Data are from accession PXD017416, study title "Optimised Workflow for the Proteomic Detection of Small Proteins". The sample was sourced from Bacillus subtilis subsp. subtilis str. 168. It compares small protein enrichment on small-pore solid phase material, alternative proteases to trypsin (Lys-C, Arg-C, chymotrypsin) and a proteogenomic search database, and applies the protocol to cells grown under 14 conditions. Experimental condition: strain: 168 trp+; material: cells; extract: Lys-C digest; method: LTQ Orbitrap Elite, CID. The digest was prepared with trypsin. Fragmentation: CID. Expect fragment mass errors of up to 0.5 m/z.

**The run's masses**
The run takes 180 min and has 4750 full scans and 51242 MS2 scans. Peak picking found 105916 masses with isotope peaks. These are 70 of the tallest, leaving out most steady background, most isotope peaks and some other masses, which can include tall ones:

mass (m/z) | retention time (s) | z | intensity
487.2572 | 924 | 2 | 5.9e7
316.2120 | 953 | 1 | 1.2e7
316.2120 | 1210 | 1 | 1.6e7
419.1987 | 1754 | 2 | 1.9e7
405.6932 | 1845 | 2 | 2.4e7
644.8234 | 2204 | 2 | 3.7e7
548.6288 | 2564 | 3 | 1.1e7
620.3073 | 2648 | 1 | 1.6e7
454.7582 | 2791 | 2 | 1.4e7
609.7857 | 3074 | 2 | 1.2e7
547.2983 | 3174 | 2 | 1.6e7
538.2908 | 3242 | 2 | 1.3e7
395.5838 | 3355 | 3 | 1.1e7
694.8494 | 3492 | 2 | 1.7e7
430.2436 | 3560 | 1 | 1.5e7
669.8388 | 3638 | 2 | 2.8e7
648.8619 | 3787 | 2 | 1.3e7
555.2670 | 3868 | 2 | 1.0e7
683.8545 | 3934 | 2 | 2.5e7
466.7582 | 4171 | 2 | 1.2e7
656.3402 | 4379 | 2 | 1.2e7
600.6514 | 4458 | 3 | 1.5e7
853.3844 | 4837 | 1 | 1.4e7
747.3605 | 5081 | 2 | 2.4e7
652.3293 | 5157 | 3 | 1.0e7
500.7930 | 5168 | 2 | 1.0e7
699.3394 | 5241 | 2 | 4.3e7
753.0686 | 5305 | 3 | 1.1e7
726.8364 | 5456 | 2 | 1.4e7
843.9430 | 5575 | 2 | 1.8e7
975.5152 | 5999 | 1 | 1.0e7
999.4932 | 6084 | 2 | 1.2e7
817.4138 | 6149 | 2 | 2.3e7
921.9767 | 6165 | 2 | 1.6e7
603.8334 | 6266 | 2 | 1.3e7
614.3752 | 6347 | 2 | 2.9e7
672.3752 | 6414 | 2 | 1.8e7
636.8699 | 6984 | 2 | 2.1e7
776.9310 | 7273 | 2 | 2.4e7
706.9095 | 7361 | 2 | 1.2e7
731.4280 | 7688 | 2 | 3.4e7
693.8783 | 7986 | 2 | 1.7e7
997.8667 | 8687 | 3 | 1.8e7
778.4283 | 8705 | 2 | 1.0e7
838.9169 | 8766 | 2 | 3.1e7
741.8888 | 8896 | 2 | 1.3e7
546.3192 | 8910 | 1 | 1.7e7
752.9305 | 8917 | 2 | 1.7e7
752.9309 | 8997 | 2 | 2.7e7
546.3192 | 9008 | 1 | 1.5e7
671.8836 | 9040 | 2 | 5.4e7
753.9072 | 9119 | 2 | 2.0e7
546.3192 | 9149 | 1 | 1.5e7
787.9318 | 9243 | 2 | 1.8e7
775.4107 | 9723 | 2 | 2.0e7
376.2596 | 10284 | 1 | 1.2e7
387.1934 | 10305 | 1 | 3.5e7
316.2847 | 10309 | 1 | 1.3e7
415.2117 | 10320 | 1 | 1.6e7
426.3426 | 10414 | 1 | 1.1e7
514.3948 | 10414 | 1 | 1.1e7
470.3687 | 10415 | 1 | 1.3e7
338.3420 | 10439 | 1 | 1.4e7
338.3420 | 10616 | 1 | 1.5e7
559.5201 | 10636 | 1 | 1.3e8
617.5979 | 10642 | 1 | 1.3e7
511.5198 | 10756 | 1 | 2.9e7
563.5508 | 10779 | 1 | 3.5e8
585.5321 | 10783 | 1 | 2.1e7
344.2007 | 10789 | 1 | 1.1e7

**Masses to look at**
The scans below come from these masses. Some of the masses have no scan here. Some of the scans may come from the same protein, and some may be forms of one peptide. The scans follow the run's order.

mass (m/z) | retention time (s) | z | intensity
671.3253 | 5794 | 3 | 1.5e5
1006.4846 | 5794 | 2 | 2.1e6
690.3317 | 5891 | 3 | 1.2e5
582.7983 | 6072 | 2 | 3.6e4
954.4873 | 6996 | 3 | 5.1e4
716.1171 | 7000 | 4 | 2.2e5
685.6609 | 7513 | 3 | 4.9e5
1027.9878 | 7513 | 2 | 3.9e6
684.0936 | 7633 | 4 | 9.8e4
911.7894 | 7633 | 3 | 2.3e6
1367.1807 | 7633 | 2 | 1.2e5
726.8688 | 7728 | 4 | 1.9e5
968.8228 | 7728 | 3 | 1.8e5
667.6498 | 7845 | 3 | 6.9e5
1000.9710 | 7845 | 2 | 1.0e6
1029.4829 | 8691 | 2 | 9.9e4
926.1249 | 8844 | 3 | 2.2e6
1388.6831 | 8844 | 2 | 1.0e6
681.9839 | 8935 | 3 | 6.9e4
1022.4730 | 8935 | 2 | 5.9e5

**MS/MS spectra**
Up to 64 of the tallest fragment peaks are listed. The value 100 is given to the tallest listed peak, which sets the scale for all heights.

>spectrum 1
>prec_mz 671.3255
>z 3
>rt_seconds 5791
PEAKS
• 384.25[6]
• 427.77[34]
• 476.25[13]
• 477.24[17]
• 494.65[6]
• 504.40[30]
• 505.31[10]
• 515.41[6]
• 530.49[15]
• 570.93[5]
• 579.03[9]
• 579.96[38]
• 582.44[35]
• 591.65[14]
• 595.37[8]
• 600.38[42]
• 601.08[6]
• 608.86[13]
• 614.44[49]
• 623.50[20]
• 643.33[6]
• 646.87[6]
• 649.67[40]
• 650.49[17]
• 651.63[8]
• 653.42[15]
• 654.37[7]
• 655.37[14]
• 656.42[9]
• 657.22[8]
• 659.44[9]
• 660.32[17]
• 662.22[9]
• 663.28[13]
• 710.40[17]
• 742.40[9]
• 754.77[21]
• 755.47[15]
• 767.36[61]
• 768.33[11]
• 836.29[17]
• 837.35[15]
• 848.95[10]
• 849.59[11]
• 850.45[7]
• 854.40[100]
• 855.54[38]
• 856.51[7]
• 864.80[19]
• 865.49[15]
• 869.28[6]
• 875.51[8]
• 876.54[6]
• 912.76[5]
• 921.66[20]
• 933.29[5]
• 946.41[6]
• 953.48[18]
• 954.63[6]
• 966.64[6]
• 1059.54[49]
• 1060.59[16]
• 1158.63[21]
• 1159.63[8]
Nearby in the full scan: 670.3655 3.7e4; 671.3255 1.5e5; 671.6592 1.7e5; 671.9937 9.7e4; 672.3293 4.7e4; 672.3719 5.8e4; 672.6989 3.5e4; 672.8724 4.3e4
Ion assignments: 595.37 -> y5; 710.40 -> y6 +D; 767.36 -> y7 +G; 384.25 -> y7++; 854.40 -> y8 +S; 427.77 -> y8++; 953.48 -> y9 +V; 477.24 -> y9++; 582.44 -> y11++ +PL; 646.87 -> y12++ +E; 754.77 -> y14++ +SE; 864.80 -> y16++ +GY; 921.66 -> y17++ +L; 504.40 -> b5; 946.41 -> b9; 1059.54 -> b10 +L; 530.49 -> b10++; 1158.63 -> b11 +V; 579.96 -> b11++; 623.50 -> b12++ +S; 570.93 -> b11-H2O++; 614.44 -> b12-H2O++; 836.29 -> y15++ or y8-H2O; 505.31 -> b5 isotope; 768.33 -> y7 isotope; 855.54 -> y8 isotope; 954.63 -> y9 isotope; 1060.59 -> b10 isotope; 1159.63 -> b11 isotope
Peptide: GILGYSEEPLVSGDYNGNK
Confidence in the match: very strong, 99%
Also possible: n/a
Source protein: Glyceraldehyde-3-phosphate dehydrogenase 1 (gapA, P09124)

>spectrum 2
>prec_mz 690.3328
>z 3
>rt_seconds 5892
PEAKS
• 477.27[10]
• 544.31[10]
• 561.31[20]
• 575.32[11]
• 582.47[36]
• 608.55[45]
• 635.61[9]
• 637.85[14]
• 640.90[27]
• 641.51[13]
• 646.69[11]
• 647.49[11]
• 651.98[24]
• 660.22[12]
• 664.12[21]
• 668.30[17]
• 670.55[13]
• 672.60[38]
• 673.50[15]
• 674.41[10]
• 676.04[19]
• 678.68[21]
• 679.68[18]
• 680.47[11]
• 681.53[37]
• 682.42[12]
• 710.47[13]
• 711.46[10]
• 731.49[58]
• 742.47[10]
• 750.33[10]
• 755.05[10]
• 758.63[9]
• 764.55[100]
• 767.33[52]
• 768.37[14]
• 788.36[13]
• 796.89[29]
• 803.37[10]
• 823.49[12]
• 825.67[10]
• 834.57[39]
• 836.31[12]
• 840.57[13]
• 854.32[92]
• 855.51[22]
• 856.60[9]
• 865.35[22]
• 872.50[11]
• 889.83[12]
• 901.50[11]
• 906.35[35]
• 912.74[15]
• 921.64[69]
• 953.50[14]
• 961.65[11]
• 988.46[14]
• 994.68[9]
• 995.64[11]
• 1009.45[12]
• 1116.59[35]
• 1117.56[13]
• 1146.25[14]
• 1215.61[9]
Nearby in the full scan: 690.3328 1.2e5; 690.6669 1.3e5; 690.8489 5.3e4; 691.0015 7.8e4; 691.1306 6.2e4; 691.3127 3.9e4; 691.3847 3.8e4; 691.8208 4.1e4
Compared with scan 1, the neutral mass is about 57.02 Da heavier. The peaks in common include scan 1's y7, y8, y9, y9++, y11++, y14++ and y17++. Shifted by that mass, divided by the ion's charge: scan 1's b5 to 561.31, b10 to 1116.59, b11 to 1215.61, b11++ to 608.55, b12++ to 651.98.
Ion assignments: 767.33 -> y7; 854.32 -> y8 +S; 953.50 -> y9 +V; 477.27 -> y9++; 582.47 -> y11++ +PL; 755.05 -> y14++ +SEE; 865.35 -> y16++ +GY; 921.64 -> y17++ +L; 561.31 -> b5; 906.35 -> b8 +SEE; 1116.59 -> b10 +PL; 1215.61 -> b11 +V; 608.55 -> b11++; 651.98 -> b12++ +S; 750.33 -> y7-NH3; 836.31 -> y8-H2O or y15++; 768.37 -> y7 isotope; 855.51 -> y8 isotope; 1117.56 -> b10 isotope
Peptide: [Carbamidomethyl]-GILGYSEEPLVSGDYNGNK
Confidence in the match: moderate, 70%
Also possible: n/a
Source protein: Glyceraldehyde-3-phosphate dehydrogenase 1 (gapA, P09124), if the peptide is right

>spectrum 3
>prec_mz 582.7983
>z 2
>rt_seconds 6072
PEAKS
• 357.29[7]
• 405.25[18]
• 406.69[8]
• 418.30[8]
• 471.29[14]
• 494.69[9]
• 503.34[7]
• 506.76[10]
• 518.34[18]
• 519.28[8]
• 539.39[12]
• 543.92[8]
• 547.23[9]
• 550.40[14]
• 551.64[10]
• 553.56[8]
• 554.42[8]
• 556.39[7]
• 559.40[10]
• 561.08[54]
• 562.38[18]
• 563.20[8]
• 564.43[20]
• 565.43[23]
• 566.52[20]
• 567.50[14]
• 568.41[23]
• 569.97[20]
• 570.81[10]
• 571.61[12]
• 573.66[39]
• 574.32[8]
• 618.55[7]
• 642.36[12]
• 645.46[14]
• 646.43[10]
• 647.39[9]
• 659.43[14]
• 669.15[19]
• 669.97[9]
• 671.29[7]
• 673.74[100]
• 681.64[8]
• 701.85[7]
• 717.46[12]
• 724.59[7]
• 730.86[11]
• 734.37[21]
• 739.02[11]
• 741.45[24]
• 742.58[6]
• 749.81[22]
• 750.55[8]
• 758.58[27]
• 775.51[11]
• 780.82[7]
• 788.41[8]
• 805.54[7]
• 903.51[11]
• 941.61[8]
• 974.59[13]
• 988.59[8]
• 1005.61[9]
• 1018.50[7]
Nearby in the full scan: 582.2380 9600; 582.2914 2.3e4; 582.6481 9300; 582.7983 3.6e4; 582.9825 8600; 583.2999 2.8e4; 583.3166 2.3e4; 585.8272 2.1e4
Ion assignments: 418.30 -> y4; 547.23 -> y5 +E; 775.51 -> y7 +EV; 903.51 -> y9 +GA; 974.59 -> y10 +A; 1018.50 -> b10; 573.66 -> precursor-H2O++
Peptide: [Carbamyl]-FAGAEVESALK
Confidence in the match: weak, 40%
Also possible: n/a
Source protein: DNA repair protein RecN (recN, P17894), if the peptide is right

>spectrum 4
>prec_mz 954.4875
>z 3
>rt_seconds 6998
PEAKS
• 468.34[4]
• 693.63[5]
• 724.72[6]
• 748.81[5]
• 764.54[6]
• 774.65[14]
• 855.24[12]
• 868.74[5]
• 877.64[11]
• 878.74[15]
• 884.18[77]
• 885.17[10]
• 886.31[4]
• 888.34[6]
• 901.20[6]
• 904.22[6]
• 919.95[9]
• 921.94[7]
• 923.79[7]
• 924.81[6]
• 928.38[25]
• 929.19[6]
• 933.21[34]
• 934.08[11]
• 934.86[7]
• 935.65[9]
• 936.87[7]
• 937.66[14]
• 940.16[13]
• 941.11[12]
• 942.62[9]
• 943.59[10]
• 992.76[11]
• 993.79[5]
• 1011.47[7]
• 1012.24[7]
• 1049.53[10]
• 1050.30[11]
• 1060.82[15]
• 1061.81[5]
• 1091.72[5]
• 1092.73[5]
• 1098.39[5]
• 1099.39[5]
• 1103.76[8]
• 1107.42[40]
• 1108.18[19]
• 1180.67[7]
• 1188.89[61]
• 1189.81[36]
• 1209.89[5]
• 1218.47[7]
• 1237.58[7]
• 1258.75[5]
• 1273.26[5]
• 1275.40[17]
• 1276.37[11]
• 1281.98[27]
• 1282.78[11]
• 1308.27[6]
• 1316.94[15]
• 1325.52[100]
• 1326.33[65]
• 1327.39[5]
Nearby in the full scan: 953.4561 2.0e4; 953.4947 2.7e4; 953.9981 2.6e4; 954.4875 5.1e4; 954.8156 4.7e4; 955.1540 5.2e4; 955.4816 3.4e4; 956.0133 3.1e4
Ion assignments: 693.63 -> y6; 877.64 -> y8 +LA; 1091.72 -> y10 +VD; 774.65 -> y14++; 928.38 -> y17++ +SGY; 1107.42 -> y20++ +DNE; 1188.89 -> y21++ +Y; 1281.98 -> y22++ +W; 855.24 -> y22+++; 1325.52 -> y23++ +S; 884.18 -> y23+++; 935.65 -> b16++; 1258.75 -> b22++; 468.34 -> b4-H2O; 992.76 -> y9 or y18++; 1049.53 -> b18++ or y19++
Peptide: VISWYDNESGYSNRVVDLAAYIAKK
Confidence in the match: very strong, 99%
Also possible: n/a
Source protein: Glyceraldehyde-3-phosphate dehydrogenase 1 (gapA, P09124)

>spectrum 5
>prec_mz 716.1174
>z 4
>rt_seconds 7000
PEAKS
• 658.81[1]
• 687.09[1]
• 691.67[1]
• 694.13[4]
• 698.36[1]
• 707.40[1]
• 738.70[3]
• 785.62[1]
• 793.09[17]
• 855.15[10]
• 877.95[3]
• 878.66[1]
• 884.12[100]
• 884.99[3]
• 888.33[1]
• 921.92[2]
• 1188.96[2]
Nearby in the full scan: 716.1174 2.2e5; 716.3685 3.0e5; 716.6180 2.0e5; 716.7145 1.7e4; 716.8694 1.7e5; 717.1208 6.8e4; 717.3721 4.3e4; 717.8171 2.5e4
Same neutral mass as scan 4, at another charge and at about the same time. Shared peaks include scan 4's y21++, y22+++ and y23+++.
Ion assignments: 738.70 -> y20+++; 1188.96 -> y21++ +Y; 793.09 -> y21+++; 855.15 -> y22+++ +W; 884.12 -> y23+++ +S
Peptide: VISWYDNESGYSNRVVDLAAYIAKK
Confidence in the match: strong, 90%
Also possible: n/a
Source protein: Glyceraldehyde-3-phosphate dehydrogenase 1 (gapA, P09124)

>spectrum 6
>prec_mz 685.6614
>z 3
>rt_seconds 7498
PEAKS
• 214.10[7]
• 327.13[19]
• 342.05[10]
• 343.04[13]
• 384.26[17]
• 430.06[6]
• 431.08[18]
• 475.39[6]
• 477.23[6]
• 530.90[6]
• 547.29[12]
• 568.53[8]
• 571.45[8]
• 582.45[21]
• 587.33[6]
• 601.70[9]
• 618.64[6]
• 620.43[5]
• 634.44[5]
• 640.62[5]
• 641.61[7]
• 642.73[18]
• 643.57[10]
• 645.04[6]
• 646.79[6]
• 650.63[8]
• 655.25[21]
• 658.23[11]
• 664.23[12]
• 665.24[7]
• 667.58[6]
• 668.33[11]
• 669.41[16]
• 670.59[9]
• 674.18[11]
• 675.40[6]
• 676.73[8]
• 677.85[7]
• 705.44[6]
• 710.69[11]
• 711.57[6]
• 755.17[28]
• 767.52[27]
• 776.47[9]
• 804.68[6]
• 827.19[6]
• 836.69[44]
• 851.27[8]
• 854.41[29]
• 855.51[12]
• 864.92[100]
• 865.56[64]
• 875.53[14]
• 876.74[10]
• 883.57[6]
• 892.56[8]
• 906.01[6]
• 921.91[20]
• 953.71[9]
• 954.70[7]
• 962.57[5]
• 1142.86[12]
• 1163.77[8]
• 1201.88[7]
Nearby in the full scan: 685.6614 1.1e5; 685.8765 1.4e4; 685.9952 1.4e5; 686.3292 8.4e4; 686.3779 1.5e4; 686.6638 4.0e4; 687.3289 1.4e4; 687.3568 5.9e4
Compared with scan 1, this peptide measures about 43.01 Da heavier. Recurring here: scan 1's y8, y9, y9++, y11++, y12++, y14++, y16++ and y17++. Moved by the same mass, divided by the ion's charge: that scan's b5 to 547.29, b11++ to 601.70, b12++ to 645.04.
Ion assignments: 767.52 -> y7; 854.41 -> y8 +S; 953.71 -> y9 +V; 477.23 -> y9++; 1163.77 -> y11 +PL; 582.45 -> y11++; 646.79 -> y12++ +E; 755.17 -> y14++ +SE; 836.69 -> y15++ +Y; 864.92 -> y16++ +G; 921.91 -> y17++ +L; 214.10 -> b2 +[Carbamyl]-GI; 327.13 -> b3 +L; 384.26 -> b4 +G; 547.29 -> b5 +Y; 634.44 -> b6 +S; 892.56 -> b8 +EE; 601.70 -> b11++ +PLV; 645.04 -> b12++ +S; 855.51 -> y8 isotope
Peptide: [Carbamyl]-GILGYSEEPLVSGDYNGNK
Confidence in the match: strong, 85%
Also possible: n/a
Source protein: Glyceraldehyde-3-phosphate dehydrogenase 1 (gapA, P09124)

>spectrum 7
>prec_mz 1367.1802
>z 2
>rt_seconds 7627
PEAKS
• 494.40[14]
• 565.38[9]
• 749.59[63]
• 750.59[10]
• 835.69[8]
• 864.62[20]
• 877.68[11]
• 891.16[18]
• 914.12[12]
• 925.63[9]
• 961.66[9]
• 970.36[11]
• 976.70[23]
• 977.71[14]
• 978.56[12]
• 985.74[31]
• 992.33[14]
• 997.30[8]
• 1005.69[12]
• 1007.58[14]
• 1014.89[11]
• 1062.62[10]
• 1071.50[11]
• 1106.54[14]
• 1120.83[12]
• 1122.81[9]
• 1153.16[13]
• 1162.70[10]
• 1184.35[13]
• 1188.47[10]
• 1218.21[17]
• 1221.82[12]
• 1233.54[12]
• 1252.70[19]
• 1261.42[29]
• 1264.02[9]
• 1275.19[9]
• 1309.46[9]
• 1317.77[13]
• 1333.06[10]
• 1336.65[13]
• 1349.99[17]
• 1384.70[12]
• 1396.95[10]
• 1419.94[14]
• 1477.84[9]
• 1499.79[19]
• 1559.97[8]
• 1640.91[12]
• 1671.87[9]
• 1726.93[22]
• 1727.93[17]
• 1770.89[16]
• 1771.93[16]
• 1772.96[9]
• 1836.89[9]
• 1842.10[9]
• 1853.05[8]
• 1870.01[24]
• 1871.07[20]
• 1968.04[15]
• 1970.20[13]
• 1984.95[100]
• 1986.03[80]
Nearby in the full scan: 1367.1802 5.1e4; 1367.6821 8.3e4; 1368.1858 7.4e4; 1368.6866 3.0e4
Relative to scan 4, the neutral mass is about 128.09 Da lighter. Moved by the same mass, divided by the ion's charge: scan 4's y6 to 565.38 (y5 here), y8 to 749.59 (y7 here), y23++ to 1261.42 (y22++ here).
Ion assignments: 494.40 -> y4; 565.38 -> y5 +A; 749.59 -> y7 +LA; 864.62 -> y8 +D; 1062.62 -> y10 +VV; 1419.94 -> y13 +SNR; 1726.93 -> y16 +SGY; 1970.20 -> y18 +NE; 985.74 -> y18++; 1261.42 -> y22++; 1317.77 -> y23++ +I; 1007.58 -> b8; 1671.87 -> b14; 1770.89 -> b15 +V; 1870.01 -> b16 +V; 1984.95 -> b17 +D; 1120.83 -> b20++ +LAA; 1384.70 -> b12-NH3; 1853.05 -> b16-NH3; 1968.04 -> b17-NH3; 750.59 -> y7 isotope; 1727.93 -> y16 isotope; 1771.93 -> b15 isotope; 1871.07 -> b16 isotope; 1986.03 -> b17 isotope
Peptide: VISWYDNESGYSNRVVDLAAYIAK
Confidence in the match: very strong, 99%
Also possible: n/a
Source protein: Glyceraldehyde-3-phosphate dehydrogenase 1 (gapA, P09124)

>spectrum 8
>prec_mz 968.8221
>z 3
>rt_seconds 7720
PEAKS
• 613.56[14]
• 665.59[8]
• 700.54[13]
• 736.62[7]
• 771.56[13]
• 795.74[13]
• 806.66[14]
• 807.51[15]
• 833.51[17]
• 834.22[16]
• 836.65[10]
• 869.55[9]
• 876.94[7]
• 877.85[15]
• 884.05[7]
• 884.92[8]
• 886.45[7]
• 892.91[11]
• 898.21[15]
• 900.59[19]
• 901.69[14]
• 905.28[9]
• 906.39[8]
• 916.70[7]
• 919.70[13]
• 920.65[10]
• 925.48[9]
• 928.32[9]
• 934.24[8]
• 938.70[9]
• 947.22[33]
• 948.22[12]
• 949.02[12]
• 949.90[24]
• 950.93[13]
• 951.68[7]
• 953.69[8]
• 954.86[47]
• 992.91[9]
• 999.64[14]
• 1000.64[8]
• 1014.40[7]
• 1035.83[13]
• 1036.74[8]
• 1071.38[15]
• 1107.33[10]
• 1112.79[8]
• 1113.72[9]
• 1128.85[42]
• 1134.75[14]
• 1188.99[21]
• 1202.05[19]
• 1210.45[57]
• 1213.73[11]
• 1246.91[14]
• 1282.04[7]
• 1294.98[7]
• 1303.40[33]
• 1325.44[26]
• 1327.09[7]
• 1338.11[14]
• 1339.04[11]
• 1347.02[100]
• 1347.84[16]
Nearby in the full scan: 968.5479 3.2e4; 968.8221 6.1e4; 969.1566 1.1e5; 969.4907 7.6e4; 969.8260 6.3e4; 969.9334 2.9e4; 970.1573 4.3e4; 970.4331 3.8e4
Relative to scan 4, this peptide measures about 43.00 Da heavier. Moved by the same mass, divided by the ion's charge: that scan's y6 to 736.62, y10 to 1134.75, y17++ to 949.90, y20++ to 1128.85, y21++ to 1210.45.
Ion assignments: 665.59 -> y5; 736.62 -> y6 +A; 807.51 -> y7 +A; 1134.75 -> y10 +VDL; 949.90 -> y17++; 1014.40 -> y18++ +E; 1071.38 -> y19++ +N; 1128.85 -> y20++ +D; 1210.45 -> y21++ +Y; 1303.40 -> y22++ +W; 1347.02 -> y23++ +S; 836.65 -> b14++; 992.91 -> b17++ +VVD; 1202.05 -> b21++; 876.94 -> b15-H2O++
Peptide: VISWYDNESGYSNRVVDLAAYIAK[Carbamyl]K
Confidence in the match: moderate, 75%
Also possible: VISWYDNESGYSNRVVDLAAYIAKK[Carbamyl] [very weak, 10%]
Positional isomers that this scan does not fully resolve.
Source protein: Glyceraldehyde-3-phosphate dehydrogenase 1 (gapA, P09124)

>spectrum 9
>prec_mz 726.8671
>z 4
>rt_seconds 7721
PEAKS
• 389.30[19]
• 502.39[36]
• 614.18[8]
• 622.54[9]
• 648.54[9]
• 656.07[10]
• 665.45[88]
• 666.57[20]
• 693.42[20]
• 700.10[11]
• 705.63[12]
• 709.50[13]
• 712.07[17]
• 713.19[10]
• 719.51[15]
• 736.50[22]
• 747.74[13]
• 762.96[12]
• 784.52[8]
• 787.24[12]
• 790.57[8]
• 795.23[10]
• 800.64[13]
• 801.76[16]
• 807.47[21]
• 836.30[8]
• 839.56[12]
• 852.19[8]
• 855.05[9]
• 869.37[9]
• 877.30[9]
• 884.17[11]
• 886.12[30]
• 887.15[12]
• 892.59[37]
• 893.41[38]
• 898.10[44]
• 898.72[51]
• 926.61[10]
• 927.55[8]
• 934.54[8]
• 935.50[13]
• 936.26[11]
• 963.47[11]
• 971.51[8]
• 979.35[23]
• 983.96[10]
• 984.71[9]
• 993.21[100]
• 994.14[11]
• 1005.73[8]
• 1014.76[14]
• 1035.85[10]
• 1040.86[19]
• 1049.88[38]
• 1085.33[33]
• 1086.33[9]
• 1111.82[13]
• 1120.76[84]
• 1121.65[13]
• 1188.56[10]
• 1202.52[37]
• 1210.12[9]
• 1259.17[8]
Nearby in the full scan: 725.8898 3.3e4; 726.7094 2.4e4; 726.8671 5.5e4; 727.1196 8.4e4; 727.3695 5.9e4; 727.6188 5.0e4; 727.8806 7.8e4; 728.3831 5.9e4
Compared with scan 4, the neutral mass is about 43.00 Da heavier. The peaks in common include scan 4's b16++. Shifted by that mass, divided by the ion's charge: that scan's y6 to 736.50, y21++ to 1210.12.
Ion assignments: 389.30 -> y3 +AK[Carbamyl]K; 502.39 -> y4 +I; 665.45 -> y5 +Y; 736.50 -> y6 +A; 807.47 -> y7 +A; 1210.12 -> y21++; 886.12 -> b15++; 935.50 -> b16++ +V; 993.21 -> b17++ +D; 1049.88 -> b18++ +L; 1085.33 -> b19++ +A; 1120.76 -> b20++ +A; 1202.52 -> b21++ +Y; 790.57 -> y7-NH3; 926.61 -> b16-H2O++; 983.96 -> b17-H2O++; 666.57 -> y5 isotope
Peptide: VISWYDNESGYSNRVVDLAAYIAK[Carbamyl]K
Confidence in the match: strong, 85%
Also possible: n/a
Source protein: Glyceraldehyde-3-phosphate dehydrogenase 1 (gapA, P09124)

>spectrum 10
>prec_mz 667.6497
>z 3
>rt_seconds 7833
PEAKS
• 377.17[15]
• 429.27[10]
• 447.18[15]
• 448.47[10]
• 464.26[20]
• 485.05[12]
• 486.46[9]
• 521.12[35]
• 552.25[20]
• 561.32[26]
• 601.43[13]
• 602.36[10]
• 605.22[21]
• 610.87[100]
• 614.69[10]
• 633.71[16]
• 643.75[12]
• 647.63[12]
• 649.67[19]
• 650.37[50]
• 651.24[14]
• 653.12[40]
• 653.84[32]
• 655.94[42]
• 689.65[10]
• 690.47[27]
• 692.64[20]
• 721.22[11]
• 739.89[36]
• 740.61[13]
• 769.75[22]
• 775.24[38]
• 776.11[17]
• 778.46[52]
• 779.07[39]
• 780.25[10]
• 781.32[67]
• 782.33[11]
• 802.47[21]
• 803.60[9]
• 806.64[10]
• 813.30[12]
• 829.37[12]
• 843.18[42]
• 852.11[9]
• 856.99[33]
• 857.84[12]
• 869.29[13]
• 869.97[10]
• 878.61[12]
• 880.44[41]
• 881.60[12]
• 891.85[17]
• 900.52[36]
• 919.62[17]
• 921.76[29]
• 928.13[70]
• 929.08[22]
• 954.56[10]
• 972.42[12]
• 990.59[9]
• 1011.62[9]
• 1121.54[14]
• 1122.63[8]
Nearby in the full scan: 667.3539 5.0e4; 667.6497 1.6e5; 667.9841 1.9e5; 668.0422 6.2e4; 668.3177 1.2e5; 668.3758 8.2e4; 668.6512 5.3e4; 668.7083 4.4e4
Ion assignments: 377.17 -> y3 +MVK; 464.26 -> y4 +S; 521.12 -> y5 +G; 650.37 -> y6 +E; 781.32 -> y7 +M; 880.44 -> y8 +V; 1011.62 -> y9 +M; 692.64 -> y13++; 806.64 -> y15++ +ID; 856.99 -> y16++ +T; 900.52 -> y17++ +S; 802.47 -> b8; 1121.54 -> b11 +STM; 561.32 -> b11++; 610.87 -> b12++ +V; 878.61 -> b17++; 928.13 -> b18++ +V; 972.42 -> b10-H2O; 651.24 -> y6 isotope; 782.33 -> y7 isotope; 803.60 -> b8 isotope; 881.60 -> y8 isotope; 1122.63 -> b11 isotope
Peptide: NSSTIDALSTMVMEGSMVK
Confidence in the match: very strong, 99%
Also possible: n/a
Source protein: Glyceraldehyde-3-phosphate dehydrogenase 1 (gapA, P09124)

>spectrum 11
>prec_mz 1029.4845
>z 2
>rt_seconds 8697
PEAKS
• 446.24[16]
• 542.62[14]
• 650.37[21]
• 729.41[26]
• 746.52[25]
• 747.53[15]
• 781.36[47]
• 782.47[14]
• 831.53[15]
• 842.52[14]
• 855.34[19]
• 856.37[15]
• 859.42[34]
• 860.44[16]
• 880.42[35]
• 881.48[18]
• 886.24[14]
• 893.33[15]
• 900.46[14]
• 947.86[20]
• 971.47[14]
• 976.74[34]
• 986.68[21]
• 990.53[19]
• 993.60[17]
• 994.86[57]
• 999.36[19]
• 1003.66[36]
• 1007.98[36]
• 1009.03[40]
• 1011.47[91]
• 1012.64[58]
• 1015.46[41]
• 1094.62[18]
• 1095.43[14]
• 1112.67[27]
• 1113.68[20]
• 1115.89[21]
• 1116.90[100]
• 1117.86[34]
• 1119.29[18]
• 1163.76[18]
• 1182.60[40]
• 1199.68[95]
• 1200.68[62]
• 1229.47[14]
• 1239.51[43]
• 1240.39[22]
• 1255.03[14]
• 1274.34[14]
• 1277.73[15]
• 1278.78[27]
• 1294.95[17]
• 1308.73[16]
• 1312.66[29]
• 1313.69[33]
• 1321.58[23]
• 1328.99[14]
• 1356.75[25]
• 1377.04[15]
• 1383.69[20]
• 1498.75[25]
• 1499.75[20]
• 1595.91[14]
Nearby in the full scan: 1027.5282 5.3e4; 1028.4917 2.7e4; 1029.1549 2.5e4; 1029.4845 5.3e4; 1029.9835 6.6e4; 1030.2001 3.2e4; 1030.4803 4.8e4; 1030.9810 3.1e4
Compared with scan 10, the neutral mass is about 57.03 Da heavier. The peaks in common include scan 10's y6, y7, y8, y9 and y17++. Moved by the same mass: scan 10's b8 to 859.42.
Ion assignments: 650.37 -> y6; 781.36 -> y7 +M; 880.42 -> y8 +V; 1011.47 -> y9 +M; 1112.67 -> y10 +T; 1199.68 -> y11 +S; 1312.66 -> y12 +L; 1383.69 -> y13 +A; 1498.75 -> y14 +D; 900.46 -> y17++ +STI; 859.42 -> b8; 1277.73 -> b12; 446.24 -> y4-H2O; 729.41 -> b7-NH3; 842.52 -> b8-NH3; 831.53 -> a8; 782.47 -> y7 isotope; 860.44 -> b8 isotope; 881.48 -> y8 isotope; 1012.64 -> y9 isotope; 1113.68 -> y10 isotope; 1200.68 -> y11 isotope; 1499.75 -> y14 isotope
Peptide: [Carbamidomethyl]-NSSTIDALSTMVMEGSMVK
Confidence in the match: moderate, 65%
Also possible: n/a
Source protein: Glyceraldehyde-3-phosphate dehydrogenase 1 (gapA, P09124), if the peptide is right

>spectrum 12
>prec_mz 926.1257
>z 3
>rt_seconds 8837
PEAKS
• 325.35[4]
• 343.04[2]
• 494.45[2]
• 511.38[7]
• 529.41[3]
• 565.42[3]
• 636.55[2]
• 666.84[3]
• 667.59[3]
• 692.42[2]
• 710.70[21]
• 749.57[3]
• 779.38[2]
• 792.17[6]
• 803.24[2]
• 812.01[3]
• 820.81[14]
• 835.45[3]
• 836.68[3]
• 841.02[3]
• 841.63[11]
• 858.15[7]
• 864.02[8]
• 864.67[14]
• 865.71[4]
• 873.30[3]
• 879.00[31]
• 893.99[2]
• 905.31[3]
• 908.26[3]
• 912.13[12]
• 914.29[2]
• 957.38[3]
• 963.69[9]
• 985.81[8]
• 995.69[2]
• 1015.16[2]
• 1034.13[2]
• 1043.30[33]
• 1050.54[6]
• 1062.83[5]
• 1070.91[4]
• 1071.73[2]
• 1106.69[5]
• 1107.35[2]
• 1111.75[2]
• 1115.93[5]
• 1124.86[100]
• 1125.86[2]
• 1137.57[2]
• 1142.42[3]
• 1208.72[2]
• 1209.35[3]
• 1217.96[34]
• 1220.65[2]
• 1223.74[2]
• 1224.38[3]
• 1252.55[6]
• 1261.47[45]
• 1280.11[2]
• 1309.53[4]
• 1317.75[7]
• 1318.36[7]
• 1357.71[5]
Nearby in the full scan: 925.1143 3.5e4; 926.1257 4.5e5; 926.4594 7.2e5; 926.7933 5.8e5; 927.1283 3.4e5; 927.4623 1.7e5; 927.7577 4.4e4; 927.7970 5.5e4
Relative to scan 7, this peptide measures about 43.01 Da heavier. Recurring here: scan 7's y4, y5, y7, y8, y10, y18++, y22++ and y23++. Shifted by that mass, divided by the ion's charge: scan 7's b8 to 1050.54, b20++ to 1142.42.
Ion assignments: 494.45 -> y4; 565.42 -> y5 +A; 636.55 -> y6 +A; 749.57 -> y7 +L; 864.67 -> y8 +D; 963.69 -> y9 +V; 1062.83 -> y10 +V; 710.70 -> y13++ +SNR; 792.17 -> y14++ +Y; 820.81 -> y15++ +G; 864.02 -> y16++ +S; 985.81 -> y18++ +NE; 1043.30 -> y19++ +D; 1124.86 -> y20++ +Y; 1217.96 -> y21++ +W; 1261.47 -> y22++ +S; 1317.75 -> y23++ +I; 879.00 -> y23+++; 529.41 -> b4; 692.42 -> b5 +Y; 1050.54 -> b8 +DNE; 1137.57 -> b9 +S; 1357.71 -> b11 +GY; 858.15 -> b14++ +SNR; 1106.69 -> b19++; 1142.42 -> b20++ +A; 325.35 -> b3-H2O; 511.38 -> b4-H2O; 865.71 -> y8 isotope
Peptide: [Carbamyl]-VISWYDNESGYSNRVVDLAAYIAK
Confidence in the match: strong, 85%
Also possible: n/a
Source protein: Glyceraldehyde-3-phosphate dehydrogenase 1 (gapA, P09124)

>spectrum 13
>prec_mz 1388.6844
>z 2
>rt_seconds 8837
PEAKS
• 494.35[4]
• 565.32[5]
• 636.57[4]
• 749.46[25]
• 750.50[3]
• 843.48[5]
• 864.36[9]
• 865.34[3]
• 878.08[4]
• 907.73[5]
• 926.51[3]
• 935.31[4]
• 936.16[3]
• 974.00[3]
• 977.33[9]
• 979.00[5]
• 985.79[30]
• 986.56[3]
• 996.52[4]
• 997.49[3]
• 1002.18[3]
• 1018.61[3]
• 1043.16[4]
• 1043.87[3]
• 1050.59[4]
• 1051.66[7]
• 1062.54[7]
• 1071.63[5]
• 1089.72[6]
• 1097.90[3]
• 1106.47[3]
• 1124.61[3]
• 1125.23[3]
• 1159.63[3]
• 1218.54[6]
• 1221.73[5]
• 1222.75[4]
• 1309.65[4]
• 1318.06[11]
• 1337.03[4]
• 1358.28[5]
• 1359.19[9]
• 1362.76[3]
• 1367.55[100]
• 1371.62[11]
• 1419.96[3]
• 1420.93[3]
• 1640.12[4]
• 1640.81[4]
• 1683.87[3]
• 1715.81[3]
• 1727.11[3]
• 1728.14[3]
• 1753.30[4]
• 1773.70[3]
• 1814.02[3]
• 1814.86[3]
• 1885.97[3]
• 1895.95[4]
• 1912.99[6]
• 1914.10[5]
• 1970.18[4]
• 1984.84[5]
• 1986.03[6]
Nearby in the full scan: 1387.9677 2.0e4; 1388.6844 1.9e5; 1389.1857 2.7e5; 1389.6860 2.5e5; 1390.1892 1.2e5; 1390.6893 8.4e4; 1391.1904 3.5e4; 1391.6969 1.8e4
The same neutral mass as scan 12, at another charge and at about the same time. Recurring here: that scan's y5, y7, y8, y10, y18++, y19++, y20++ and y23++.
Ion assignments: 494.35 -> y4; 565.32 -> y5 +A; 749.46 -> y7 +LA; 864.36 -> y8 +D; 1062.54 -> y10 +VV; 1218.54 -> y11 +R; 1419.96 -> y13 +SN; 985.79 -> y18++; 1043.16 -> y19++ +D; 1124.61 -> y20++ +Y; 1318.06 -> y23++ +ISW; 1050.59 -> b8; 1912.99 -> b16; 1895.95 -> b16-NH3; 750.50 -> y7 isotope; 865.34 -> y8 isotope; 1420.93 -> y13 isotope; 1914.10 -> b16 isotope
Peptide: [Carbamyl]-VISWYDNESGYSNRVVDLAAYIAK
Confidence in the match: strong, 85%
Also possible: n/a
Source protein: Glyceraldehyde-3-phosphate dehydrogenase 1 (gapA, P09124)

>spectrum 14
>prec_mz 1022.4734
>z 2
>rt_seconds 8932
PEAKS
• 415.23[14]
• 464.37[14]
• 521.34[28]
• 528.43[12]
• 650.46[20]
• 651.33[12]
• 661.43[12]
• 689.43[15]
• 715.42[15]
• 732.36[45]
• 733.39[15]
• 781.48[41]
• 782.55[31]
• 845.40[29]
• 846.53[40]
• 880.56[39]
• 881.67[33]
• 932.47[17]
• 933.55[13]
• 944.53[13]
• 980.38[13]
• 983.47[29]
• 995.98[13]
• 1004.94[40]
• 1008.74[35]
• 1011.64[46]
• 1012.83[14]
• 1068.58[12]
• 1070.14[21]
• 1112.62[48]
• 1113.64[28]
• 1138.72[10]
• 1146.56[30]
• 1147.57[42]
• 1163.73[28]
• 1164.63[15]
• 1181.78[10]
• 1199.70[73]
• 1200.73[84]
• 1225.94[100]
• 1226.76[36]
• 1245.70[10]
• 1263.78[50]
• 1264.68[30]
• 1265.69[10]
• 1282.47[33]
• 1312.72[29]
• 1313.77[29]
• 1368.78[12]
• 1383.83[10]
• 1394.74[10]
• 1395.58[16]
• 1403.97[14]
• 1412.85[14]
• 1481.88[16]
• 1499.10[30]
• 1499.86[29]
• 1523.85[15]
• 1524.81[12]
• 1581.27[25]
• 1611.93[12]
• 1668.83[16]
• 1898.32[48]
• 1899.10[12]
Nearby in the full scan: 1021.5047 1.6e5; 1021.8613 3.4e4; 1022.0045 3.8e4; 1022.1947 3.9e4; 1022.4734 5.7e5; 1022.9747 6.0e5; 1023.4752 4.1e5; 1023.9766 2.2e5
Relative to scan 10, this peptide measures about 43.00 Da heavier. Recurring here: that scan's y4, y5, y6, y7, y8 and y9. Moved by the same mass: scan 10's b8 to 845.40.
Ion assignments: 464.37 -> y4; 521.34 -> y5 +G; 650.46 -> y6 +E; 781.48 -> y7 +M; 880.56 -> y8 +V; 1011.64 -> y9 +M; 1112.62 -> y10 +T; 1199.70 -> y11 +S; 1312.72 -> y12 +L; 1383.83 -> y13 +A; 1611.93 -> y15 +ID; 661.43 -> b6; 732.36 -> b7 +A; 845.40 -> b8 +L; 932.47 -> b9 +S; 1263.78 -> b12 +TMV; 1394.74 -> b13 +M; 1523.85 -> b14 +E; 1481.88 -> y14-NH3; 415.23 -> b4-H2O; 528.43 -> b5-H2O; 715.42 -> b7-NH3; 1146.56 -> b11-H2O; 1147.57 -> b11-NH3; 1245.70 -> b12-H2O; 733.39 -> b7 isotope; 933.55 -> b9 isotope; 1012.83 -> y9 isotope; 1113.64 -> y10 isotope; 1264.68 -> b12 isotope; 1313.77 -> y12 isotope; 1524.81 -> b14 isotope
Peptide: [Carbamyl]-NSSTIDALSTMVMEGSMVK
Confidence in the match: strong, 85%
Also possible: n/a
Source protein: Glyceraldehyde-3-phosphate dehydrogenase 1 (gapA, P09124)

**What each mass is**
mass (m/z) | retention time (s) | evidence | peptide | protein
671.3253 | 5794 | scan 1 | GILGYSEEPLVSGDYNGNK | gapA
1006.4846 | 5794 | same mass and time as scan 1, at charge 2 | GILGYSEEPLVSGDYNGNK | gapA
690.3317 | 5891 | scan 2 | [Carbamidomethyl]-GILGYSEEPLVSGDYNGNK (uncertain) | gapA, if the peptide is right
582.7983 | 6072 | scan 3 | [Carbamyl]-FAGAEVESALK (only a guess) | recN, if the peptide is right
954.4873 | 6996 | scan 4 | VISWYDNESGYSNRVVDLAAYIAKK | gapA
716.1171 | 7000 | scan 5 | VISWYDNESGYSNRVVDLAAYIAKK | gapA
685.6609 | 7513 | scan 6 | [Carbamyl]-GILGYSEEPLVSGDYNGNK | gapA
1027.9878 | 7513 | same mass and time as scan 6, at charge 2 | [Carbamyl]-GILGYSEEPLVSGDYNGNK | gapA
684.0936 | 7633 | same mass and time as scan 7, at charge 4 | VISWYDNESGYSNRVVDLAAYIAK | gapA
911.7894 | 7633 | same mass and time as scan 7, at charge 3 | VISWYDNESGYSNRVVDLAAYIAK | gapA
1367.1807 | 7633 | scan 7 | VISWYDNESGYSNRVVDLAAYIAK | gapA
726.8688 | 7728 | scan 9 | VISWYDNESGYSNRVVDLAAYIAK[Carbamyl]K | gapA
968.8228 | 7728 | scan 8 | VISWYDNESGYSNRVVDLAAYIAK[Carbamyl]K (site uncertain) | gapA
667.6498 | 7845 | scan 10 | NSSTIDALSTMVMEGSMVK | gapA
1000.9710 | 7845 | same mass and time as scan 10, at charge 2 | NSSTIDALSTMVMEGSMVK | gapA
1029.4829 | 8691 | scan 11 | [Carbamidomethyl]-NSSTIDALSTMVMEGSMVK (uncertain) | gapA, if the peptide is right
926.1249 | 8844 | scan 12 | [Carbamyl]-VISWYDNESGYSNRVVDLAAYIAK | gapA
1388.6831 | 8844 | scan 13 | [Carbamyl]-VISWYDNESGYSNRVVDLAAYIAK | gapA
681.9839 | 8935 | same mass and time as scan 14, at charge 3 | [Carbamyl]-NSSTIDALSTMVMEGSMVK | gapA
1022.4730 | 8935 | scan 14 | [Carbamyl]-NSSTIDALSTMVMEGSMVK | gapA

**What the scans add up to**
- Scans 1, 4, 5, 6, 7, 8, 9, 10, 12, 13 and 14: 4 peptides of Glyceraldehyde-3-phosphate dehydrogenase 1 (gapA, P09124). These scans cover residues 271-333 of its 335 residues. Scans 2 and 11 may belong here too.